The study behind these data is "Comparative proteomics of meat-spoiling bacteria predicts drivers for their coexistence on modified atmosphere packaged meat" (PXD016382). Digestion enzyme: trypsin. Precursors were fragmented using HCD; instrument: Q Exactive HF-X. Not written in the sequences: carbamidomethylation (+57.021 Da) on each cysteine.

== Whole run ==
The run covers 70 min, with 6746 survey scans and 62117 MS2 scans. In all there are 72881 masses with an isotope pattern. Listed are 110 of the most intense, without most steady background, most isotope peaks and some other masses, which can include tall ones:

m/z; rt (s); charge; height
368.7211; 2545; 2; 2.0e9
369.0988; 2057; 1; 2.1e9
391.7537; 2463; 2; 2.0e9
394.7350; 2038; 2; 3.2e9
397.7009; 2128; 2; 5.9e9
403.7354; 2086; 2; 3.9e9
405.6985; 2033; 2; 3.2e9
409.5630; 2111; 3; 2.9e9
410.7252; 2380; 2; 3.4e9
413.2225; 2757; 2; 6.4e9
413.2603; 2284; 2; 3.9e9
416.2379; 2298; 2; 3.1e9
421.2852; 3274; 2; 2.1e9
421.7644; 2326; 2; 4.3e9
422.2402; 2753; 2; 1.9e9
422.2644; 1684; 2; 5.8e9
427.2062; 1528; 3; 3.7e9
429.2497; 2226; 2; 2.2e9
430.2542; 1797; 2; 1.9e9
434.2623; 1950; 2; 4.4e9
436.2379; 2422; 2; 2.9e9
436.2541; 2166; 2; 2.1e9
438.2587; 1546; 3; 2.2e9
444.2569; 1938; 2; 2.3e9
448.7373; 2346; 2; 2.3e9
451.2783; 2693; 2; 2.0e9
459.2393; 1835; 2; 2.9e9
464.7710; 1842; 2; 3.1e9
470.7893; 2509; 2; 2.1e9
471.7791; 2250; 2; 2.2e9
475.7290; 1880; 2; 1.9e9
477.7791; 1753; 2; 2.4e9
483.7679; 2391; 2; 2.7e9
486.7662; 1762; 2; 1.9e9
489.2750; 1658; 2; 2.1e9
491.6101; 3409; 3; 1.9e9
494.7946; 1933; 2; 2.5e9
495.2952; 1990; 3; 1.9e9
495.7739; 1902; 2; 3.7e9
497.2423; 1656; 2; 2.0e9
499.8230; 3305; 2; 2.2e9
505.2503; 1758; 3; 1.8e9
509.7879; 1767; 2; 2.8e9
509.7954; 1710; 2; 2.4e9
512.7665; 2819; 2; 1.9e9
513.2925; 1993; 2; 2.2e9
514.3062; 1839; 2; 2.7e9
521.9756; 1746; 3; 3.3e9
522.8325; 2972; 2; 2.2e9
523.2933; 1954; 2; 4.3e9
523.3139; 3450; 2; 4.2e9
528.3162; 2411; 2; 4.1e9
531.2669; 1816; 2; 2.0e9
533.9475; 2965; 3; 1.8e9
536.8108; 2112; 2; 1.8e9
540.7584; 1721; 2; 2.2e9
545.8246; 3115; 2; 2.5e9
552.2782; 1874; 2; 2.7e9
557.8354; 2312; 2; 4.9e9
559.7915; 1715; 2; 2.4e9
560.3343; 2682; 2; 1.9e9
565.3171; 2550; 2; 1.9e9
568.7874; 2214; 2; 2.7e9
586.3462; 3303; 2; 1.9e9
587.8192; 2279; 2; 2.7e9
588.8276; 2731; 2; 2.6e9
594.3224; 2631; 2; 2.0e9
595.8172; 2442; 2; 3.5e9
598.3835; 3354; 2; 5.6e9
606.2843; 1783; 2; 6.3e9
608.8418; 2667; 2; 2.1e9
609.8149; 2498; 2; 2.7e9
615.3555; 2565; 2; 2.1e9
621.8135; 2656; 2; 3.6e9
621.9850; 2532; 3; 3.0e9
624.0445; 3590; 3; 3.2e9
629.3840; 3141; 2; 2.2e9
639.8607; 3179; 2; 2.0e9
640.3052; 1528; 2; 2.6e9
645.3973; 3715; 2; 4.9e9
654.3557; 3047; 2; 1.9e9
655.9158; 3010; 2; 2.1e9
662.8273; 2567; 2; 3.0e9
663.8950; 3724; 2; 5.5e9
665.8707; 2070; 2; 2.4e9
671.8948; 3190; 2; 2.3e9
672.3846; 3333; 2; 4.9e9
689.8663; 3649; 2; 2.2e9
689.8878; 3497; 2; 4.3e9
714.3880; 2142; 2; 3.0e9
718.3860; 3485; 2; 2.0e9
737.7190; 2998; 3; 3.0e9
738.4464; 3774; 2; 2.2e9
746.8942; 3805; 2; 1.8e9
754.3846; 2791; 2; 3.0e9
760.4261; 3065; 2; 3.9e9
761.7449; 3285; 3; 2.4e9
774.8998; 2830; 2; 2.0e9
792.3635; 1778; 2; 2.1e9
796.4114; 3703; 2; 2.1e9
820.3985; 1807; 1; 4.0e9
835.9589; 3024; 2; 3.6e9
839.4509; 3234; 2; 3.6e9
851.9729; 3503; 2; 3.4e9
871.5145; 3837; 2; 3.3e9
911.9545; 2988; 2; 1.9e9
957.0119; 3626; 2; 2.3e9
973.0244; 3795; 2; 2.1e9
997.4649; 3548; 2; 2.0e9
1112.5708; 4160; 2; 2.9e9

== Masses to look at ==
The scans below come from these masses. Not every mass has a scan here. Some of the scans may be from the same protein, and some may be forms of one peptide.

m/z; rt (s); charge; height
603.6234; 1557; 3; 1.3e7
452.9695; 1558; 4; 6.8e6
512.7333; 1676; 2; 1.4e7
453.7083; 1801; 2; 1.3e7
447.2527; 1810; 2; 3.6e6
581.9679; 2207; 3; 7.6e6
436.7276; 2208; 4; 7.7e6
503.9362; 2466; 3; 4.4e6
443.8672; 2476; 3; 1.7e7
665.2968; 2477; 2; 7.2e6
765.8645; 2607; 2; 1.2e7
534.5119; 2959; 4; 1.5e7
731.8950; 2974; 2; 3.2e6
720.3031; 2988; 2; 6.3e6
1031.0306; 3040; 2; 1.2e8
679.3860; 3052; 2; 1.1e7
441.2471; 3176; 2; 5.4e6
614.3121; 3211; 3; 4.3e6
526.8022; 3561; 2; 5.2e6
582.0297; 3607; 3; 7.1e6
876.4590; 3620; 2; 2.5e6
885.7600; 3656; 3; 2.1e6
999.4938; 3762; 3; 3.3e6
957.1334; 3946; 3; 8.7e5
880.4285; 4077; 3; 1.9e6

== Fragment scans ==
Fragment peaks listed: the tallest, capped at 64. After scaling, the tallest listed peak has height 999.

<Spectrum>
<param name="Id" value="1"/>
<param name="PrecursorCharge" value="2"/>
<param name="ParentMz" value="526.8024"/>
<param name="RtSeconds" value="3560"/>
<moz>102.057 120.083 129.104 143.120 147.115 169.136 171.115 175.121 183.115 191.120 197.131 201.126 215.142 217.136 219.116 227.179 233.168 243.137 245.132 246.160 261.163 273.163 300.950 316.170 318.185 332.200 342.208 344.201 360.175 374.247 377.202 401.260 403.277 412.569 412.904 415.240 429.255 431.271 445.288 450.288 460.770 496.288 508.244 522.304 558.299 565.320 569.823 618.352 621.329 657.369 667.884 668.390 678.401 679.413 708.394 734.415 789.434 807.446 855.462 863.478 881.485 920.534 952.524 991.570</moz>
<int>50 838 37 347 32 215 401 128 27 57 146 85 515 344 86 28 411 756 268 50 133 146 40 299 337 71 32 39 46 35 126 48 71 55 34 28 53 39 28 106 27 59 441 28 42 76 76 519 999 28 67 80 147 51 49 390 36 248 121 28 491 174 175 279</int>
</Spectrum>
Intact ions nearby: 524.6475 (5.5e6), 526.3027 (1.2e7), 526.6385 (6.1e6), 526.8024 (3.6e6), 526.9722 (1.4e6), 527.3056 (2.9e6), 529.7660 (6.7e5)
Proposed peptide: VAFILMMAR at M+1
Certainty: confident, 99%
Competing matches: none close
Protein: Rod shape-determining protein RodA (MX635_10095, A0AAW8RB95)
Peak annotations: 120.08 is imm(F), 143.12 is a2, 171.12 is b2, 175.12 is y1, 191.12 is internal AF-CO, 219.12 is internal AF, 227.18 is internal IL, 233.17 is internal FI-CO, 246.16 is y2, 261.16 is internal FI, 318.19 is b3, 332.20 is internal AFI, 360.18 is y3-NH3, 374.25 is internal FIL, 377.20 is y3, 403.28 is a4, 431.27 is b4, 445.29 is internal AFIL, 508.24 is y4, 621.33 is y5, 734.42 is y6, 881.49 is y7, 952.52 is y8

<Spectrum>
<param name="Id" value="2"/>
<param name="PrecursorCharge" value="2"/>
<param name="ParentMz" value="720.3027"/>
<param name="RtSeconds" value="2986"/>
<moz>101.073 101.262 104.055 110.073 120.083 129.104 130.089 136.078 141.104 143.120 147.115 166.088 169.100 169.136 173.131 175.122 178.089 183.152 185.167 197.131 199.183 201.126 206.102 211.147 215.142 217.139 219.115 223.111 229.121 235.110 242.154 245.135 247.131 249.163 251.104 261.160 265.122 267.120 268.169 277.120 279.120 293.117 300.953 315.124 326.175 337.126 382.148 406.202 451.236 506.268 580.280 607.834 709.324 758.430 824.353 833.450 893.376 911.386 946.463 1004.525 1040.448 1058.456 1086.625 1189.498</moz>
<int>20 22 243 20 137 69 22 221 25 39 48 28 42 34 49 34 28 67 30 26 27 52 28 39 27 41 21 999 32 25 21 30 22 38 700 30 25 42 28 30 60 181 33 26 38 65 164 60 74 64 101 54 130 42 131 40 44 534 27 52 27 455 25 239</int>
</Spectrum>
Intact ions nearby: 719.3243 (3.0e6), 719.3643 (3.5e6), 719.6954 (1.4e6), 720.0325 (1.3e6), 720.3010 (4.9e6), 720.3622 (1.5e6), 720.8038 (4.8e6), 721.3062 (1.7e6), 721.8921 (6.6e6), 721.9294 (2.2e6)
Proposed peptide: SYMFSDEEREF
Certainty: confident, 99%
Competing matches: none close
Protein: Rod shape-determining protein RodA (MX635_10095, A0AAW8RB95)
Peak annotations: 104.06 is imm(M), 120.08 is imm(F), 136.08 is imm(Y), 166.09 is y1, 223.11 is a2, 235.11 is internal FS, 251.10 is b2, 277.12 is y2-H2O, 279.12 is internal MF, 382.15 is b3, 451.24 is y3, 580.28 is y4, 709.32 is y5, 824.35 is y6, 893.38 is y7-H2O, 911.39 is y7, 1040.45 is y8-H2O, 1058.46 is y8, 1189.50 is y9

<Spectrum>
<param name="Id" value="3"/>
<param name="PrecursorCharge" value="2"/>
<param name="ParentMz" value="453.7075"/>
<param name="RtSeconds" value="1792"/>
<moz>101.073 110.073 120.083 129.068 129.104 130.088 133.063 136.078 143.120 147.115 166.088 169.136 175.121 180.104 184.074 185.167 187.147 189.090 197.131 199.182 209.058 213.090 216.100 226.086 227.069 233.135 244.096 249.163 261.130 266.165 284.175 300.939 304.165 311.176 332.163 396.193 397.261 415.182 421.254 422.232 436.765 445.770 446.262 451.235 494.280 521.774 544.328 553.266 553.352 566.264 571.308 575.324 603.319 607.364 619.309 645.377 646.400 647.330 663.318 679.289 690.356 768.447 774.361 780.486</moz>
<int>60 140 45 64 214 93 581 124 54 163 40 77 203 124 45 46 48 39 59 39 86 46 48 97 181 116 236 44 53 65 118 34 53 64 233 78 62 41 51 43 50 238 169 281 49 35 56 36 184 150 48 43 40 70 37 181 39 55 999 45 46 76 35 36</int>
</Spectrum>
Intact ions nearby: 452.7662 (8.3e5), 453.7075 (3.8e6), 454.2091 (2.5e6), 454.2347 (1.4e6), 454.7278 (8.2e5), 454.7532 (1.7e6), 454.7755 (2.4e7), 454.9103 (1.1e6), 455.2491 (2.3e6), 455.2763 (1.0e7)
Proposed peptide: DQPDFER
Certainty: confident, 99%
Competing matches: none close
Protein: Probable nitronate monooxygenase (fabK, A0A2R8A060)
Peak annotations: 101.07 is imm(Q), 120.08 is imm(F), 175.12 is y1, 216.10 is a2, 226.09 is b2-H2O, 227.07 is b2-NH3, 244.10 is b2, 304.17 is y2, 332.16 is y5++, 396.19 is y6++, 451.24 is y3, 566.26 is y4, 663.32 is y5

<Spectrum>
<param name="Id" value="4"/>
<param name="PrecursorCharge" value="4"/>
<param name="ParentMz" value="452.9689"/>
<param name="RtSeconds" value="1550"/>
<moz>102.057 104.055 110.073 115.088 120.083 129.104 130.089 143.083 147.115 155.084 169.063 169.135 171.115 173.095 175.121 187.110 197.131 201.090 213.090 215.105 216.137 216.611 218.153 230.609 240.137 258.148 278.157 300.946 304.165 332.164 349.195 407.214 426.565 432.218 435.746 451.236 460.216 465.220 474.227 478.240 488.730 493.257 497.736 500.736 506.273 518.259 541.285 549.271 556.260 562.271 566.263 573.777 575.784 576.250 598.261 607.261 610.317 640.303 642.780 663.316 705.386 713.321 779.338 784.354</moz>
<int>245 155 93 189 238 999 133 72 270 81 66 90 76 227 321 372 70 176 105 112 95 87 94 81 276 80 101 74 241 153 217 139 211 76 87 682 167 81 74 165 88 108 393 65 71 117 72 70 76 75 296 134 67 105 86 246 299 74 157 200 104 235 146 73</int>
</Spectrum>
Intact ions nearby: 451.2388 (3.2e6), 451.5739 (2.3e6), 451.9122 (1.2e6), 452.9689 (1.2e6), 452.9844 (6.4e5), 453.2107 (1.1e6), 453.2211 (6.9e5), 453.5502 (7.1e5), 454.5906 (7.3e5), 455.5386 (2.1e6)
Against scan 3, this peptide measures about 902.45 Da heavier. Recurring here: scan 3's y1, y2, y3, y4, y5 and y5++.
Proposed peptide: AEKEETSKDQPDFER
Certainty: fairly confident, 90%
Competing matches: none close
Protein: Probable nitronate monooxygenase (fabK, A0A2R8A060)
Peak annotations: 102.06 is imm(E), 120.08 is imm(F), 173.10 is a2, 175.12 is y1, 201.09 is b2, 304.17 is y2, 332.16 is y5++, 451.24 is y3, 500.74 is b9-H2O++, 566.26 is y4, 573.78 is b10++, 663.32 is y5

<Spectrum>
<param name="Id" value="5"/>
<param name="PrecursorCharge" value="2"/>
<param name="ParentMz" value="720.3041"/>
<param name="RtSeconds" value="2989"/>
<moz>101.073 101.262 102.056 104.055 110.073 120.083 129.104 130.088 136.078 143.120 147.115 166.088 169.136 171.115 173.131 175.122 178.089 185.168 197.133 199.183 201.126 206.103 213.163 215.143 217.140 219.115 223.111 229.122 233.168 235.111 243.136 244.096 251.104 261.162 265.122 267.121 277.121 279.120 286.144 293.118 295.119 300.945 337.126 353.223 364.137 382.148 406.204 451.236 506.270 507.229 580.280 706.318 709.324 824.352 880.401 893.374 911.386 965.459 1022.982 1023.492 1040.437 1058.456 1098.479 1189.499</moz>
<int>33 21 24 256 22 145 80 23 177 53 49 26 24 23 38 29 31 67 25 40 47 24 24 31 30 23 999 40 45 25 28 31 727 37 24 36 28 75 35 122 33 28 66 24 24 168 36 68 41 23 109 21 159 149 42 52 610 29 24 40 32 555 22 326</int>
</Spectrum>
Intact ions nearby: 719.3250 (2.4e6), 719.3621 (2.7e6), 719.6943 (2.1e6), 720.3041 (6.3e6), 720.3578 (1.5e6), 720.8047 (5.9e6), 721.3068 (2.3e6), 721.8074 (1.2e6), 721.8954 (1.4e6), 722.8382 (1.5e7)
The same precursor as scan 2 and at about the same time. Recurring here: that scan's y1, y3, y4, y5, y6, y7, y8 and y9.
Proposed peptide: SYMFSDEEREF
Certainty: confident, 99%
Competing matches: none close
Protein: Rod shape-determining protein RodA (MX635_10095, A0AAW8RB95)
Peak annotations: 102.06 is imm(E), 104.06 is imm(M), 120.08 is imm(F), 136.08 is imm(Y), 166.09 is y1, 223.11 is a2, 235.11 is internal FS, 251.10 is b2, 277.12 is y2-H2O, 279.12 is internal MF, 364.14 is b3-H2O, 382.15 is b3, 451.24 is y3, 580.28 is y4, 709.32 is y5, 824.35 is y6, 893.37 is y7-H2O, 911.39 is y7, 1040.44 is y8-H2O, 1058.46 is y8, 1189.50 is y9

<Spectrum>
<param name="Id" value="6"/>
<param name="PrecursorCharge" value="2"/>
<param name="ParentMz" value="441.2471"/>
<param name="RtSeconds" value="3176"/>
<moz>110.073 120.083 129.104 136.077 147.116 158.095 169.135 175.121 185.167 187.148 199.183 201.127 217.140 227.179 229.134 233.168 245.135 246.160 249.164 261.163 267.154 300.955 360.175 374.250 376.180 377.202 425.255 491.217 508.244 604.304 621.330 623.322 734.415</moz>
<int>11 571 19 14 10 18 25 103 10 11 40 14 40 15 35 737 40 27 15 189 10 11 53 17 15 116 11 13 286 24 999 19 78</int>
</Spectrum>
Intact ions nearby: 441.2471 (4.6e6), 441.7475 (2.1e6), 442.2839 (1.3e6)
Proposed peptide: FILMMAR
Certainty: confident, 99%
Competing matches: none close
Protein: Rod shape-determining protein RodA (MX635_10095, A0AAW8RB95)
Peak annotations: 120.08 is imm(F), 158.10 is y1-NH3, 175.12 is y1, 199.18 is internal IL-CO, 217.14 is internal LM-CO, 227.18 is internal IL, 229.13 is y2-NH3, 233.17 is a2, 245.14 is internal LM, 246.16 is y2, 261.16 is b2, 360.18 is y3-NH3, 374.25 is b3, 376.18 is internal LMM, 377.20 is y3, 491.22 is y4-NH3, 508.24 is y4, 604.30 is y5-NH3, 621.33 is y5, 734.42 is y6

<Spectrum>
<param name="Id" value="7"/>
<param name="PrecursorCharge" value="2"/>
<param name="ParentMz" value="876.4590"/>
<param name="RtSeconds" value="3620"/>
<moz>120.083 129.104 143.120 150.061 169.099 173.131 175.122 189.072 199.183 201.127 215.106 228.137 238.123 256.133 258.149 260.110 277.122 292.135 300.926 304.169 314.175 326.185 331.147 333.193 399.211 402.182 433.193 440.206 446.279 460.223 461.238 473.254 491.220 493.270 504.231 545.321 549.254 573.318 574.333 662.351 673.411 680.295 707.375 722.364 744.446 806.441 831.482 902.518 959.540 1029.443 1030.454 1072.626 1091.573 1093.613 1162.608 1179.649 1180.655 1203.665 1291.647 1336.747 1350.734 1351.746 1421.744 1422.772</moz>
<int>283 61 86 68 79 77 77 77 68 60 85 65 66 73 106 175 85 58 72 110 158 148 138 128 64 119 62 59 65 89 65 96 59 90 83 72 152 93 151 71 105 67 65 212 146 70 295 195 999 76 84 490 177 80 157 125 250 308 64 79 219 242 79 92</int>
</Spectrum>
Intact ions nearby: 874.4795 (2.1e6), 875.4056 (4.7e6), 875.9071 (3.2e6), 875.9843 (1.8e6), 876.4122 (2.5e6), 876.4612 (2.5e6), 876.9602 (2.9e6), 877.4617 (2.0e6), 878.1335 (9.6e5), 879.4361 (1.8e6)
Proposed peptide: GMAAAFMLGASAVQLGTR
Certainty: confident, 99%
Competing matches: none close
Protein: Probable nitronate monooxygenase (fabK, A0A2R8A060)
Peak annotations: 120.08 is imm(F), 175.12 is y1, 189.07 is b2, 228.14 is internal VQ, 258.15 is internal SAV, 260.11 is b3, 331.15 is b4, 333.19 is y3, 402.18 is b5, 446.28 is y4, 549.25 is b6, 574.33 is y5, 673.41 is y6, 680.30 is b7, 744.45 is y7, 831.48 is y8, 902.52 is y9, 959.54 is y10, 1072.63 is y11, 1203.67 is y12, 1350.73 is y13, 1351.75 is y13 13C

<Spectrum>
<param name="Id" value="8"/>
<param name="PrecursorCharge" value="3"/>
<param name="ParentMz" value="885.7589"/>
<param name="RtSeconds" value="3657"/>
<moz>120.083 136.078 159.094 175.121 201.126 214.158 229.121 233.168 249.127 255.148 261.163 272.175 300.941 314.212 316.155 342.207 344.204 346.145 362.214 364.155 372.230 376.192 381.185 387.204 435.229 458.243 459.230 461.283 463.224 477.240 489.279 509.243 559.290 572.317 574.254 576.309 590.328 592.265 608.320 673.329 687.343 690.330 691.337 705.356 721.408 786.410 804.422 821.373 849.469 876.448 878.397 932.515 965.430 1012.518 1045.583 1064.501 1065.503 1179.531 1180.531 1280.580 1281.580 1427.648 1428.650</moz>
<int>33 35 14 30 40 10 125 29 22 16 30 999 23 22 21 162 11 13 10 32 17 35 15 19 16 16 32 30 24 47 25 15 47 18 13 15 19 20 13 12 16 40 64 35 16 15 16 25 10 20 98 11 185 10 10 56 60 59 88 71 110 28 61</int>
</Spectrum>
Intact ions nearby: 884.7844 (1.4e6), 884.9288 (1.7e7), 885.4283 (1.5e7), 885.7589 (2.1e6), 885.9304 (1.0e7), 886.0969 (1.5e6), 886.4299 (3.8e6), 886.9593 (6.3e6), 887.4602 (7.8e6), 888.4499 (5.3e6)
Proposed peptide: IDSWLDPYHDAADAAYQLVQSM(+15.99)K at M+2
Certainty: fairly confident, 90%
Competing matches: none close
Protein: Rod shape-determining protein RodA (MX635_10095, A0AAW8RB95)
Peak annotations: 136.08 is imm(Y), 159.09 is imm(W), 201.13 is a2, 229.12 is b2, 316.16 is b3, 364.16 is y3-NH3, 381.19 is y3, 509.24 is y4, 608.32 is y5, 721.41 is y6, 821.37 is b15++, 849.47 is y7, 1012.52 is y8, 1064.50 is b19-NH3++

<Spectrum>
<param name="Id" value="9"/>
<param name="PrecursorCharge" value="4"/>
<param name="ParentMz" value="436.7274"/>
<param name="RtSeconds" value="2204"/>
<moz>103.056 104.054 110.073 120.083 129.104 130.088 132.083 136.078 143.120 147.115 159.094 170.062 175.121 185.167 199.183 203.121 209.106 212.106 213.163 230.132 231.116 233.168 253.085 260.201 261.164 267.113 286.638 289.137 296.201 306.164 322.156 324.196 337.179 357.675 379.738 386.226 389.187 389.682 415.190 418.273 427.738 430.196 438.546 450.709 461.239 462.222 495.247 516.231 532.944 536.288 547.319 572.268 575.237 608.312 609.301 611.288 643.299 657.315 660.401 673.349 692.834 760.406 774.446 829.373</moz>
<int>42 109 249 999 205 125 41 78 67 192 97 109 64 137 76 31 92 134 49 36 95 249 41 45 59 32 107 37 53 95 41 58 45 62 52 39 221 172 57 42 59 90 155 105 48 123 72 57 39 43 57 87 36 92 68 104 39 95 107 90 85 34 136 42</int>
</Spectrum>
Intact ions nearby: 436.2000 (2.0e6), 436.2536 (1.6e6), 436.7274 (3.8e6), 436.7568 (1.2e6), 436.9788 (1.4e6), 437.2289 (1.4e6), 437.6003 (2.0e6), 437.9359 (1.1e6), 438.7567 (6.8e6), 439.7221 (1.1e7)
Proposed peptide: FLVAHECTIHQNFK
Certainty: confident, 99%
Competing matches: none close
Protein: Probable nitronate monooxygenase (fabK, A0A2R8A060)
Peak annotations: 110.07 is imm(H), 120.08 is imm(F), 129.10 is y1-H2O, 130.09 is y1-NH3, 147.12 is y1, 185.17 is internal LV-CO, 209.11 is internal AH, 213.16 is internal LV, 233.17 is a2, 261.16 is b2, 267.11 is internal HE, 337.18 is y5++, 438.55 is y10+++, 462.22 is y11+++, 495.25 is y12+++, 532.94 is y13+++, 536.29 is y4, 657.32 is y10++, 673.35 is y5, 692.83 is y11++
Likely co-fragmented peptide: PNIESAIK, 2+, precursor 436.25. Ions: 212.11 is b2, 260.20 is y2, 418.27 is y4, 547.32 is y5, 660.40 is y6, 774.45 is y7

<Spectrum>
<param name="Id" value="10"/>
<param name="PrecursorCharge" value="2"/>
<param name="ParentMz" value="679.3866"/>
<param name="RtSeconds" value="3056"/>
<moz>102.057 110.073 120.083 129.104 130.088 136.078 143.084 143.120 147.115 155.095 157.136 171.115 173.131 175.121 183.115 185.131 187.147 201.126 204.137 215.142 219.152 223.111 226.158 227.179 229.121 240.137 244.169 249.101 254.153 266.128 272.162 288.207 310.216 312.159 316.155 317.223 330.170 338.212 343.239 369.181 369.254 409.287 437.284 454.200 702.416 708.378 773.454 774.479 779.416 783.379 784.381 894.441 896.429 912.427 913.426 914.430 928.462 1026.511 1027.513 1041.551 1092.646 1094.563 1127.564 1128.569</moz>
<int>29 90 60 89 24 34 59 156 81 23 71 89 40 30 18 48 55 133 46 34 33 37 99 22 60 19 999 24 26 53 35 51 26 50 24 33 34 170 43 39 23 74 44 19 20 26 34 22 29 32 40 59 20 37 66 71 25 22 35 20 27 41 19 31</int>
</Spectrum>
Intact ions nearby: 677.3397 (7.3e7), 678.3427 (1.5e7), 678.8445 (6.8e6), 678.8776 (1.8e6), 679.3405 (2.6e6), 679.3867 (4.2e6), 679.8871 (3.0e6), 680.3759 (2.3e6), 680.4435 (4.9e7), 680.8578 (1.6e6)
Proposed peptide: HQVSTDFLLLGK
Certainty: fairly confident, 90%
Competing matches: none close
Protein: Rod shape-determining protein RodA (MX635_10095, A0AAW8RB95)
Peak annotations: 110.07 is imm(H), 120.08 is imm(F), 129.10 is y1-H2O, 130.09 is y1-NH3, 147.12 is y1, 204.14 is y2, 249.10 is b2-NH3, 266.13 is b2, 317.22 is y3, 928.46 is b8, 1041.55 is b9, 1092.65 is y10

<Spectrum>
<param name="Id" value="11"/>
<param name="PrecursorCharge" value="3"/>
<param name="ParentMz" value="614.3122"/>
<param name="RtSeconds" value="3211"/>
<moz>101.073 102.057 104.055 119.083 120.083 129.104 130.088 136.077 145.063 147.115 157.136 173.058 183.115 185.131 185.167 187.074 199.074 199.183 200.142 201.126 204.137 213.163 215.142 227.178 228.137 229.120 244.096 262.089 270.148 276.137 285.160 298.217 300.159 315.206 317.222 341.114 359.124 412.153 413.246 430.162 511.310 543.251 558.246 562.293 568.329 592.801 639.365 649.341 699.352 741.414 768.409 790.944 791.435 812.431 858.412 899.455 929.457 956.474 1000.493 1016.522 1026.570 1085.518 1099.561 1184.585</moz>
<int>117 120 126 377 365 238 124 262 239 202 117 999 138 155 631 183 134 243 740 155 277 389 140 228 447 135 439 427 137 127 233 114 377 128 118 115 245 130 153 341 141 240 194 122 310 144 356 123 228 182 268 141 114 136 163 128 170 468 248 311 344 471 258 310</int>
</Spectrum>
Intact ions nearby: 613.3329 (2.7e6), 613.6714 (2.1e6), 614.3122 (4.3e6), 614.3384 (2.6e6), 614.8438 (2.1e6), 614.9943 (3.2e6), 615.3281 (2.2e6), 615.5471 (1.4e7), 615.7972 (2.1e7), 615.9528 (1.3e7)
Proposed peptide: DGADAIIVEGMEAGGHIGK at M+1
Certainty: confident, 99%
Competing matches: none close
Protein: Probable nitronate monooxygenase (fabK, A0A2R8A060)
Peak annotations: 102.06 is imm(E), 104.06 is imm(M), 129.10 is y1-H2O, 130.09 is y1-NH3, 145.06 is a2, 147.12 is y1, 173.06 is b2, 204.14 is y2, 244.10 is b3, 298.22 is internal AII, 300.16 is internal DAI, 317.22 is y3, 341.11 is b4-H2O, 359.12 is b4, 412.15 is b5-H2O, 413.25 is internal DAII, 430.16 is b5, 511.31 is y5, 543.25 is b6, 568.33 is y6, 592.80 is y12++, 639.37 is y7, 649.34 is y13++, 768.41 is y8, 899.46 is y9, 956.47 is y10, 1085.52 is y11, 1184.59 is y12

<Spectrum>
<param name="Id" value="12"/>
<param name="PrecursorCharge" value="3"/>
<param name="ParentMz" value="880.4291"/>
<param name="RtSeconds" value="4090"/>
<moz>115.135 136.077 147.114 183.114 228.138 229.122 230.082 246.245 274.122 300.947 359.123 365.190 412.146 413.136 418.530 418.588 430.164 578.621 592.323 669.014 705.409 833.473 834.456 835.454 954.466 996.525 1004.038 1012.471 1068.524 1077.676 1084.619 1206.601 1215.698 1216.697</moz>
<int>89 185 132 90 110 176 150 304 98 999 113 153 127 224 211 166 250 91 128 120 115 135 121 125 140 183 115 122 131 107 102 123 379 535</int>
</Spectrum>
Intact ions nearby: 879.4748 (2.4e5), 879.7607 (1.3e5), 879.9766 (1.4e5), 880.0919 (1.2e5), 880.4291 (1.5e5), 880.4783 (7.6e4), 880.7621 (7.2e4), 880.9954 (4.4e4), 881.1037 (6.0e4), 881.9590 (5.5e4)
Proposed peptide: IDSWLDPYHDAADAAYQLVQSMK at M+2
Certainty: fairly confident, 90%
Competing matches: none close
Protein: Rod shape-determining protein RodA (MX635_10095, A0AAW8RB95)
Peak annotations: 136.08 is imm(Y), 147.11 is y1, 229.12 is b2, 365.19 is y3, 592.32 is y5, 705.41 is y6, 833.47 is y7, 954.47 is y17++, 996.53 is y8, 1068.52 is y19++

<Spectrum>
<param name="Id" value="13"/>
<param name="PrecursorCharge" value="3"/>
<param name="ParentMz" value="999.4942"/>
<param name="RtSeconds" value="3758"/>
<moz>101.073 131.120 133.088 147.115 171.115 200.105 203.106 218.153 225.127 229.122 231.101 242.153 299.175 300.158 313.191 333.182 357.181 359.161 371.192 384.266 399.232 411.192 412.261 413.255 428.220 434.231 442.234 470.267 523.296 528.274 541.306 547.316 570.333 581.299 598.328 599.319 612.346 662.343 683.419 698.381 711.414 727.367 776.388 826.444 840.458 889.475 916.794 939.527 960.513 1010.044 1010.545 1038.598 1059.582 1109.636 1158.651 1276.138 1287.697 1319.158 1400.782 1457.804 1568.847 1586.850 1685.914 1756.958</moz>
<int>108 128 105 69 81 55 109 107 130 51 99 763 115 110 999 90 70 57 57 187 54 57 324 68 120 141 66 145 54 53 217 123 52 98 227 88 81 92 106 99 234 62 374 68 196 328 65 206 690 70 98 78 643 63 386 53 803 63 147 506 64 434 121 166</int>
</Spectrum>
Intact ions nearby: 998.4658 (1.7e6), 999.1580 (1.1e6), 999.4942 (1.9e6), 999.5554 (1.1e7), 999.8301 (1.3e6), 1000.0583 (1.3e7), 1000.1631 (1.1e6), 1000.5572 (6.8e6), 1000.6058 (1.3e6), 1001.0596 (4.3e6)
Proposed peptide: no confident match

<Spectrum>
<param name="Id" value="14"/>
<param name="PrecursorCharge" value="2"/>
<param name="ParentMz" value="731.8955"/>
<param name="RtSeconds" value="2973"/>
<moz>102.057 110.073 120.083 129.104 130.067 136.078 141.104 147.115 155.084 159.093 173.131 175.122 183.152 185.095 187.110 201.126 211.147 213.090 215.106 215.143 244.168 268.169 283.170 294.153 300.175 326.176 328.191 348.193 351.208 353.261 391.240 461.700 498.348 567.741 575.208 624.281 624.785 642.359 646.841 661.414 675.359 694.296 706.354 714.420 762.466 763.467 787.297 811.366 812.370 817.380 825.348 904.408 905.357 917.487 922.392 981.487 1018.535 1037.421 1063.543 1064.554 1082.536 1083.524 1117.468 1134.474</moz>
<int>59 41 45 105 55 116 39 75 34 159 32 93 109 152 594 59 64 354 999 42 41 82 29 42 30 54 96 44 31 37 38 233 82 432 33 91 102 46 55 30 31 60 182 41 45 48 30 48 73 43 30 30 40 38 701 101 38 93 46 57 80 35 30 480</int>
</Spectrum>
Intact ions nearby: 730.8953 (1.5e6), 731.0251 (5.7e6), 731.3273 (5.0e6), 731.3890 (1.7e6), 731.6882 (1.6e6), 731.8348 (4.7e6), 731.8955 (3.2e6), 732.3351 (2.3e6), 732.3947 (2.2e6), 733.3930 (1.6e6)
Proposed peptide: IGPLTFQPSEVM(+15.99)K
Certainty: fairly confident, 90%
Competing matches: none close
Protein: Rod shape-determining protein RodA (MX635_10095, A0AAW8RB95)
Peak annotations: 102.06 is imm(E), 120.08 is imm(F), 129.10 is y1-H2O, 147.12 is y1, 268.17 is b3, 294.15 is y2, 642.36 is y6-CH4SO, 646.84 is y11++, 675.36 is y12++, 706.35 is y6, 917.49 is y8-CH4SO, 981.49 is y8, 1018.54 is y9-CH4SO, 1082.54 is y9

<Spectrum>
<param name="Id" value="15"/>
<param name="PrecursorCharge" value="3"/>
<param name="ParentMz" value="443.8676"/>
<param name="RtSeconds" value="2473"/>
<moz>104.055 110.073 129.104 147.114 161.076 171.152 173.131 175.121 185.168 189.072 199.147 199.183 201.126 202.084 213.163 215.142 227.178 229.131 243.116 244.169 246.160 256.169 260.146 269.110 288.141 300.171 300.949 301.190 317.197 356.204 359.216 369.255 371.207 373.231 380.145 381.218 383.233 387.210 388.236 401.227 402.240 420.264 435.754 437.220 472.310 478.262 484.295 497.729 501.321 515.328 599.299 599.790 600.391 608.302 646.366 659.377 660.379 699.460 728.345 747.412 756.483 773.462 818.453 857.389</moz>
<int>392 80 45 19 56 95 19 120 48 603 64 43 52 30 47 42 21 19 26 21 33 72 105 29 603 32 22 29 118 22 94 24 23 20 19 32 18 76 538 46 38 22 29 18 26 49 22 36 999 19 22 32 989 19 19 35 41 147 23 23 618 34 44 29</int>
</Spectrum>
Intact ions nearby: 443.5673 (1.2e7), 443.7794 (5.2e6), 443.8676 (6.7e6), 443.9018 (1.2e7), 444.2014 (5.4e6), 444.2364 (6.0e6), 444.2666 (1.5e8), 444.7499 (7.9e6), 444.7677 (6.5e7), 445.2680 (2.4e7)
Proposed peptide: MGFHEYQFDR
Certainty: confident, 98%
Competing matches: none close
Protein: Rod shape-determining protein RodA (MX635_10095, A0AAW8RB95)
Peak annotations: 104.06 is imm(M), 110.07 is imm(H), 161.08 is a2, 175.12 is y1, 189.07 is b2, 437.22 is y3, 497.73 is y7++, 728.35 is y5, 857.39 is y6
Likely co-fragmented peptide: MGVVLAAAR, 2+, precursor 444.27. Ions: 246.16 is y2, 288.14 is b3, 317.20 is y3, 387.21 is b4, 388.24 is y4, 501.32 is y5, 600.39 is y6, 699.46 is y7, 756.48 is y8

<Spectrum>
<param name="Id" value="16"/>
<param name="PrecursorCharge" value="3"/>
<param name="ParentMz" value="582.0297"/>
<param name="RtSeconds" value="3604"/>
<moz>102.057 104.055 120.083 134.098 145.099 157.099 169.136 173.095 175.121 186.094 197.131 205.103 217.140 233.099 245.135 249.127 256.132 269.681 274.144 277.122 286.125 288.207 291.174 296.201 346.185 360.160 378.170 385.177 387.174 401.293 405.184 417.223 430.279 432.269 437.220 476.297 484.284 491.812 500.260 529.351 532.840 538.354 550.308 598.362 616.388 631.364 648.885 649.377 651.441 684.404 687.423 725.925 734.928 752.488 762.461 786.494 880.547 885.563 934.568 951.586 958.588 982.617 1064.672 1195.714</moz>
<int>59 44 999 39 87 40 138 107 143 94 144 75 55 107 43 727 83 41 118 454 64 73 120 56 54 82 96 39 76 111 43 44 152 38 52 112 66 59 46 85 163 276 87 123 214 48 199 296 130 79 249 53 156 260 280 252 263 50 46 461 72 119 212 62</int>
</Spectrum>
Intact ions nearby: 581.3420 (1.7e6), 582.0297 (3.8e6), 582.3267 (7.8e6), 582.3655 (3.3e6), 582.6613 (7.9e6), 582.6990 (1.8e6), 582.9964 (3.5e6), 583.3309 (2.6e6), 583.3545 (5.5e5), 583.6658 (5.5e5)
Proposed peptide: EHGIIVIPVVASVALAR
Certainty: confident, 99%
Competing matches: none close
Protein: Probable nitronate monooxygenase (fabK, A0A2R8A060)
Peak annotations: 102.06 is a1, 175.12 is y1, 296.20 is internal PVV, 430.28 is y4, 437.22 is b4, 491.81 is y10++, 529.35 is y5, 550.31 is b5, 616.39 is y6, 631.36 is b6-H2O, 649.38 is b6, 687.42 is y7, 762.46 is b7, 786.49 is y8, 885.56 is y9, 958.59 is b9, 982.62 is y10

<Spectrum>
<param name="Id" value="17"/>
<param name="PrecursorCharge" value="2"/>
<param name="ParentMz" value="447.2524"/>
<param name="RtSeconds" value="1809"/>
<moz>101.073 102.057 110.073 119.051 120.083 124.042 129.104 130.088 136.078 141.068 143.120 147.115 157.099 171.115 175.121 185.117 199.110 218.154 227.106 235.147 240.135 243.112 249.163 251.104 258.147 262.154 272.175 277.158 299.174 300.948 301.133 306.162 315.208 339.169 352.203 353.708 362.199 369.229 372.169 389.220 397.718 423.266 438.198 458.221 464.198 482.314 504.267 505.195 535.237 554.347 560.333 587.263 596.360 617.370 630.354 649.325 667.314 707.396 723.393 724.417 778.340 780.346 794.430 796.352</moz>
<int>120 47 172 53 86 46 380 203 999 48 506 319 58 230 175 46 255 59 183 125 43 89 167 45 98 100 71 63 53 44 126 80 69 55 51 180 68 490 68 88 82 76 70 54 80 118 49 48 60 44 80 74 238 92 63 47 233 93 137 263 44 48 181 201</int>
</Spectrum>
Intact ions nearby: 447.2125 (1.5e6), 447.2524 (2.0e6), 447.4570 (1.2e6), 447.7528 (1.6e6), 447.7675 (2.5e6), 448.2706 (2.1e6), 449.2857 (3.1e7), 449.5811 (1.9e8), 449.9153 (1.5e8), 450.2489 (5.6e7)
Proposed peptide: VAYHYLK
Certainty: tentative, 60%
Competing matches: none close
Protein: HTH gntR-type domain-containing protein (CKN69_01710, A0A7Z8D2S1), if the peptide is right
Peak annotations: 110.07 is imm(H), 129.10 is y1-H2O, 130.09 is y1-NH3, 136.08 is imm(Y), 143.12 is a2, 147.12 is y1, 171.12 is b2, 362.20 is y5++, 397.72 is y6++, 423.27 is y3, 464.20 is internal YHY, 535.24 is internal AYHY, 723.39 is y5, 794.43 is y6
Likely co-fragmented peptide: AVQNLPPR, 2+, precursor 447.77. Ions: 175.12 is y1, 272.18 is y2, 299.17 is b3, 369.23 is y3, 482.31 is y4, 596.36 is y5, 724.42 is y6

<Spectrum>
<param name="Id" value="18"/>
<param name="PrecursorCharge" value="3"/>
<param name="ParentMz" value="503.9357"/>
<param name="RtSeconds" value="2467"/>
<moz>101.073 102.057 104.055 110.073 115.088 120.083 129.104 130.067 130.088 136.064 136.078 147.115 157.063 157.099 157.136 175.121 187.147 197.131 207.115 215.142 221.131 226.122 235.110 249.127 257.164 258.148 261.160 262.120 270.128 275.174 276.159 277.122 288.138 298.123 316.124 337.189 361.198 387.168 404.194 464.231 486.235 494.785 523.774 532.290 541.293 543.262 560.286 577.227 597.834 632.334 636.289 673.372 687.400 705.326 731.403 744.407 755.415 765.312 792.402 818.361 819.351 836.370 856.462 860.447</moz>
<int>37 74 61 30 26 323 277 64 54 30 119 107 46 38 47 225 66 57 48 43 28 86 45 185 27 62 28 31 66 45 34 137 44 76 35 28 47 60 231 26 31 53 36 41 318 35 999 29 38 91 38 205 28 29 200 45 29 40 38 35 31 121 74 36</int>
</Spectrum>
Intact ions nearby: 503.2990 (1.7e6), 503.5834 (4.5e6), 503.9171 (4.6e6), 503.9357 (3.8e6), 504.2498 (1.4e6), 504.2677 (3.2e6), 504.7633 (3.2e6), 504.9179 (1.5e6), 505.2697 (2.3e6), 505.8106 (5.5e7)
Proposed peptide: EWLPQTHITEQK
Certainty: confident, 99%
Competing matches: none close
Protein: HTH gntR-type domain-containing protein (CKN69_01710, A0A7Z8D2S1)
Peak annotations: 101.07 is imm(Q), 102.06 is a1, 110.07 is imm(H), 129.10 is y1-H2O, 130.09 is y1-NH3, 147.12 is y1, 257.16 is y2-H2O, 258.15 is y2-NH3, 275.17 is y2, 288.14 is a2, 298.12 is b2-H2O, 361.20 is y9+++, 532.29 is y9-H2O++, 541.29 is y9++, 597.83 is y10++, 755.42 is y6, 856.46 is y7

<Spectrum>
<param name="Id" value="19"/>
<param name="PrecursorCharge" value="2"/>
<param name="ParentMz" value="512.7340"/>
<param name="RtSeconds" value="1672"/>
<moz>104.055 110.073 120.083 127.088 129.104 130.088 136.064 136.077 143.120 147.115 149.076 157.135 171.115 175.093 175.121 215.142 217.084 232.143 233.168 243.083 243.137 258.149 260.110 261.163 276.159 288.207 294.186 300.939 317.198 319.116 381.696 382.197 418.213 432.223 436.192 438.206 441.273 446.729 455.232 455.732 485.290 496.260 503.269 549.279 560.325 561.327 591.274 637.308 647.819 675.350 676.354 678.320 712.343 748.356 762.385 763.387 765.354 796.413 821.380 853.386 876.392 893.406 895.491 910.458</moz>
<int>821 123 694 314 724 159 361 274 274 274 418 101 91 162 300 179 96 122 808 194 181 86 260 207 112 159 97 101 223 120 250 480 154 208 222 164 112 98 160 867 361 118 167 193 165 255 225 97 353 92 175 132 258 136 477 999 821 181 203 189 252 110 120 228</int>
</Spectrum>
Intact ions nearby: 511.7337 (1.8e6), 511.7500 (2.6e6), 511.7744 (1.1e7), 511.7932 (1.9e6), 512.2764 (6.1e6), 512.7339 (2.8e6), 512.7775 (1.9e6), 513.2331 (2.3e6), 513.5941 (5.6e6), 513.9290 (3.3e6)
Proposed peptide: MQSELCEK
Certainty: confident, 99%
Competing matches: none close
Protein: Probable nitronate monooxygenase (fabK, A0A2R8A060)
Peak annotations: 104.06 is imm(M), 129.10 is y1-H2O, 130.09 is y1-NH3, 147.12 is y1, 243.08 is b2-NH3, 258.15 is y2-H2O, 260.11 is b2, 276.16 is y2, 436.19 is y3, 438.21 is y7-H2O++, 549.28 is y4, 678.32 is y5, 765.35 is y6, 876.39 is y7-NH3, 893.41 is y7
Likely co-fragmented peptide: LFSDKDAAR, 2+, precursor 511.77. Ions: 175.12 is y1, 261.16 is b2, 317.20 is y3, 432.22 is y4, 560.33 is y5, 675.35 is y6, 762.39 is y7

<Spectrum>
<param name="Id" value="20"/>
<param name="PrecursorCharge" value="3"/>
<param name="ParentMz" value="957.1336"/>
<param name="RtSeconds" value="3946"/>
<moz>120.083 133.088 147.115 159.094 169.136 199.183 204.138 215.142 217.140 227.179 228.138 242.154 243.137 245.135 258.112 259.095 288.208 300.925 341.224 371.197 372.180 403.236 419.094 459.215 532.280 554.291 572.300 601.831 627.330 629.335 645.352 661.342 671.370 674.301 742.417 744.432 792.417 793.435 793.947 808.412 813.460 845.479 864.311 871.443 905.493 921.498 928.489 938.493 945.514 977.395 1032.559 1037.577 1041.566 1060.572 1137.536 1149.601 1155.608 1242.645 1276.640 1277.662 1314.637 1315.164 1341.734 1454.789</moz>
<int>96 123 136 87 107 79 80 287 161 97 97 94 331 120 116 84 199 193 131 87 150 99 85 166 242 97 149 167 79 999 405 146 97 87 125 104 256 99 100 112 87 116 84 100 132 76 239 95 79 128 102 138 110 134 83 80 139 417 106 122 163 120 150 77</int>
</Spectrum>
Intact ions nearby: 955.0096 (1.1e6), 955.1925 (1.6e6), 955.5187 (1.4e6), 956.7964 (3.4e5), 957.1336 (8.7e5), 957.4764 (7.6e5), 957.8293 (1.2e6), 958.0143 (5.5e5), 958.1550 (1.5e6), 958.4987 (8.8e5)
Proposed peptide: TEQSCEEIIQELMSESQTVIEQQK at M+2
Certainty: fairly confident, 90%
Competing matches: none close
Protein: Probable nitronate monooxygenase (fabK, A0A2R8A060)
Peak annotations: 147.12 is y1, 403.24 is y3, 532.28 is y4, 645.35 is y5, 744.43 is y6, 845.48 is y7, 864.31 is b7, 977.40 is b8, 1060.57 is y9, 1276.64 is y11

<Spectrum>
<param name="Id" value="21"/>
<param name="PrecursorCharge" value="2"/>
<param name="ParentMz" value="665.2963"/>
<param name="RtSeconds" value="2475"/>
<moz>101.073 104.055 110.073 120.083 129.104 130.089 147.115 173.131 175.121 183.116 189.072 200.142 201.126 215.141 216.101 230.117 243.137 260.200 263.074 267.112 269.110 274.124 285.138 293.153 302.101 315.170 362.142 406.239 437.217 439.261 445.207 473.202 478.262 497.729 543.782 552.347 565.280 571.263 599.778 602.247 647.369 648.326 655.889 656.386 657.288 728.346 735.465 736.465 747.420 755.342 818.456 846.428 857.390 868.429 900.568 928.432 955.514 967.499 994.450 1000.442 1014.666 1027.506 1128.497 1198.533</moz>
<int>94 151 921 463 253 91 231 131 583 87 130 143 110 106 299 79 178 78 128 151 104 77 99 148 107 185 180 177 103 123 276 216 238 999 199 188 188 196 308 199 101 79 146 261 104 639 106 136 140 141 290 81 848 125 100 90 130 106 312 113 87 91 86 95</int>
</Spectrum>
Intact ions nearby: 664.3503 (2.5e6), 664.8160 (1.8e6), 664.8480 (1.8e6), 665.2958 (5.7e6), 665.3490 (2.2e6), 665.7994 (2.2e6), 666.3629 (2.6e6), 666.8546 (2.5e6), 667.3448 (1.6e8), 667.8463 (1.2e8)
The same neutral mass as scan 15, at another charge and at about the same time. The peaks in common include that scan's b2, y1, y3, y5, y6 and y7++.
Proposed peptide: MGFHEYQFDR
Certainty: confident, 99%
Competing matches: none close
Protein: Rod shape-determining protein RodA (MX635_10095, A0AAW8RB95)
Peak annotations: 101.07 is imm(Q), 104.06 is imm(M), 110.07 is imm(H), 120.08 is imm(F), 175.12 is y1, 189.07 is b2, 267.11 is internal HE, 285.14 is internal FH, 437.22 is y3, 445.21 is a4, 473.20 is b4, 497.73 is y7++, 565.28 is y4, 571.26 is y8++, 599.78 is y9++, 602.25 is b5, 728.35 is y5, 857.39 is y6, 994.45 is y7, 1198.53 is y9

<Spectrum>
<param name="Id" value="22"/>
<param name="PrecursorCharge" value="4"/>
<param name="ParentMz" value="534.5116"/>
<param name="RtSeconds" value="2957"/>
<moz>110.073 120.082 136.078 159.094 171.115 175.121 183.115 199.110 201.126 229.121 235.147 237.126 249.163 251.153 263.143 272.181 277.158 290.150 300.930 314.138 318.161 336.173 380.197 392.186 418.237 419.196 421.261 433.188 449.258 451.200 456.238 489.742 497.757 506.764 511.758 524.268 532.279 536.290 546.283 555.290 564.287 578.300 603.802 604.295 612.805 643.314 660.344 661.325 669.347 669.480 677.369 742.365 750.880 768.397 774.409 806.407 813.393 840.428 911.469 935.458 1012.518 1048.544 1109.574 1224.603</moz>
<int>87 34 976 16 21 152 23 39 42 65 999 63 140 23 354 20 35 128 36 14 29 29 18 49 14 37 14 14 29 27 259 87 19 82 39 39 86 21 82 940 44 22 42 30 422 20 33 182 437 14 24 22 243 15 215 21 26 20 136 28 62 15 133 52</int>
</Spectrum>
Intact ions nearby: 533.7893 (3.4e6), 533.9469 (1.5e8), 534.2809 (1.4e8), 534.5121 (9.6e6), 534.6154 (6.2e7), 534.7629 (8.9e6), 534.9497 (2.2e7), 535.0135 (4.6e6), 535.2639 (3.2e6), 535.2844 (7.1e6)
Proposed peptide: unassigned

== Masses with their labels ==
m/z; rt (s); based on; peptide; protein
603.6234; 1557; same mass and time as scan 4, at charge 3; AEKEETSKDQPDFER; fabK
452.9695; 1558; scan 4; AEKEETSKDQPDFER; fabK
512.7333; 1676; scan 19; MQSELCEK; fabK
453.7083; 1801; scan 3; DQPDFER; fabK
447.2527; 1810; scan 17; VAYHYLK (uncertain); HTH gntR-type domain-containing protein (A0A7Z8D2S1), if the peptide is right
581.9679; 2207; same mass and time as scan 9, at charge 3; FLVAHECTIHQNFK; fabK
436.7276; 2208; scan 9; FLVAHECTIHQNFK; fabK
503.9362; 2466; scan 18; EWLPQTHITEQK; HTH gntR-type domain-containing protein (A0A7Z8D2S1)
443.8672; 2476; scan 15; MGFHEYQFDR; Rod shape-determining protein RodA (A0AAW8RB95)
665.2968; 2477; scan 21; MGFHEYQFDR; Rod shape-determining protein RodA (A0AAW8RB95)
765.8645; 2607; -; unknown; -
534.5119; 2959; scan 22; unknown; -
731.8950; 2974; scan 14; IGPLTFQPSEVM(+15.99)K; Rod shape-determining protein RodA (A0AAW8RB95)
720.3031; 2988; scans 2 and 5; SYMFSDEEREF; Rod shape-determining protein RodA (A0AAW8RB95)
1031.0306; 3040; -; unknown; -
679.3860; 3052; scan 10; HQVSTDFLLLGK; Rod shape-determining protein RodA (A0AAW8RB95)
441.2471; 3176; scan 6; FILMMAR; Rod shape-determining protein RodA (A0AAW8RB95)
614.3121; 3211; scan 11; DGADAIIVEGMEAGGHIGK at M+1; fabK
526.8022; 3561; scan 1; VAFILMMAR at M+1; Rod shape-determining protein RodA (A0AAW8RB95)
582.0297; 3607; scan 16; EHGIIVIPVVASVALAR; fabK
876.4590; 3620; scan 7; GMAAAFMLGASAVQLGTR; fabK
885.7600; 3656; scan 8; IDSWLDPYHDAADAAYQLVQSM(+15.99)K at M+2; Rod shape-determining protein RodA (A0AAW8RB95)
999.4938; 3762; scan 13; unknown; -
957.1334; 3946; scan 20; TEQSCEEIIQELMSESQTVIEQQK at M+2; fabK
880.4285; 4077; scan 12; IDSWLDPYHDAADAAYQLVQSMK at M+2; Rod shape-determining protein RodA (A0AAW8RB95)

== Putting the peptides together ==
- Scans 1, 2, 5, 6, 8, 10, 12, 14, 15 and 21: 7 peptides of Rod shape-determining protein RodA (MX635_10095, A0AAW8RB95). These scans cover residues 110-131, 143-154, 224-256 and 384-394 of its 394 residues.
- Scans 3, 4, 7, 9, 11, 16, 19 and 20: 8 peptides of Probable nitronate monooxygenase (fabK, A0A2R8A060). These scans cover residues 1-8, 108-124, 129-147, 176-207, 243-257 and 291-314 of its 318 residues.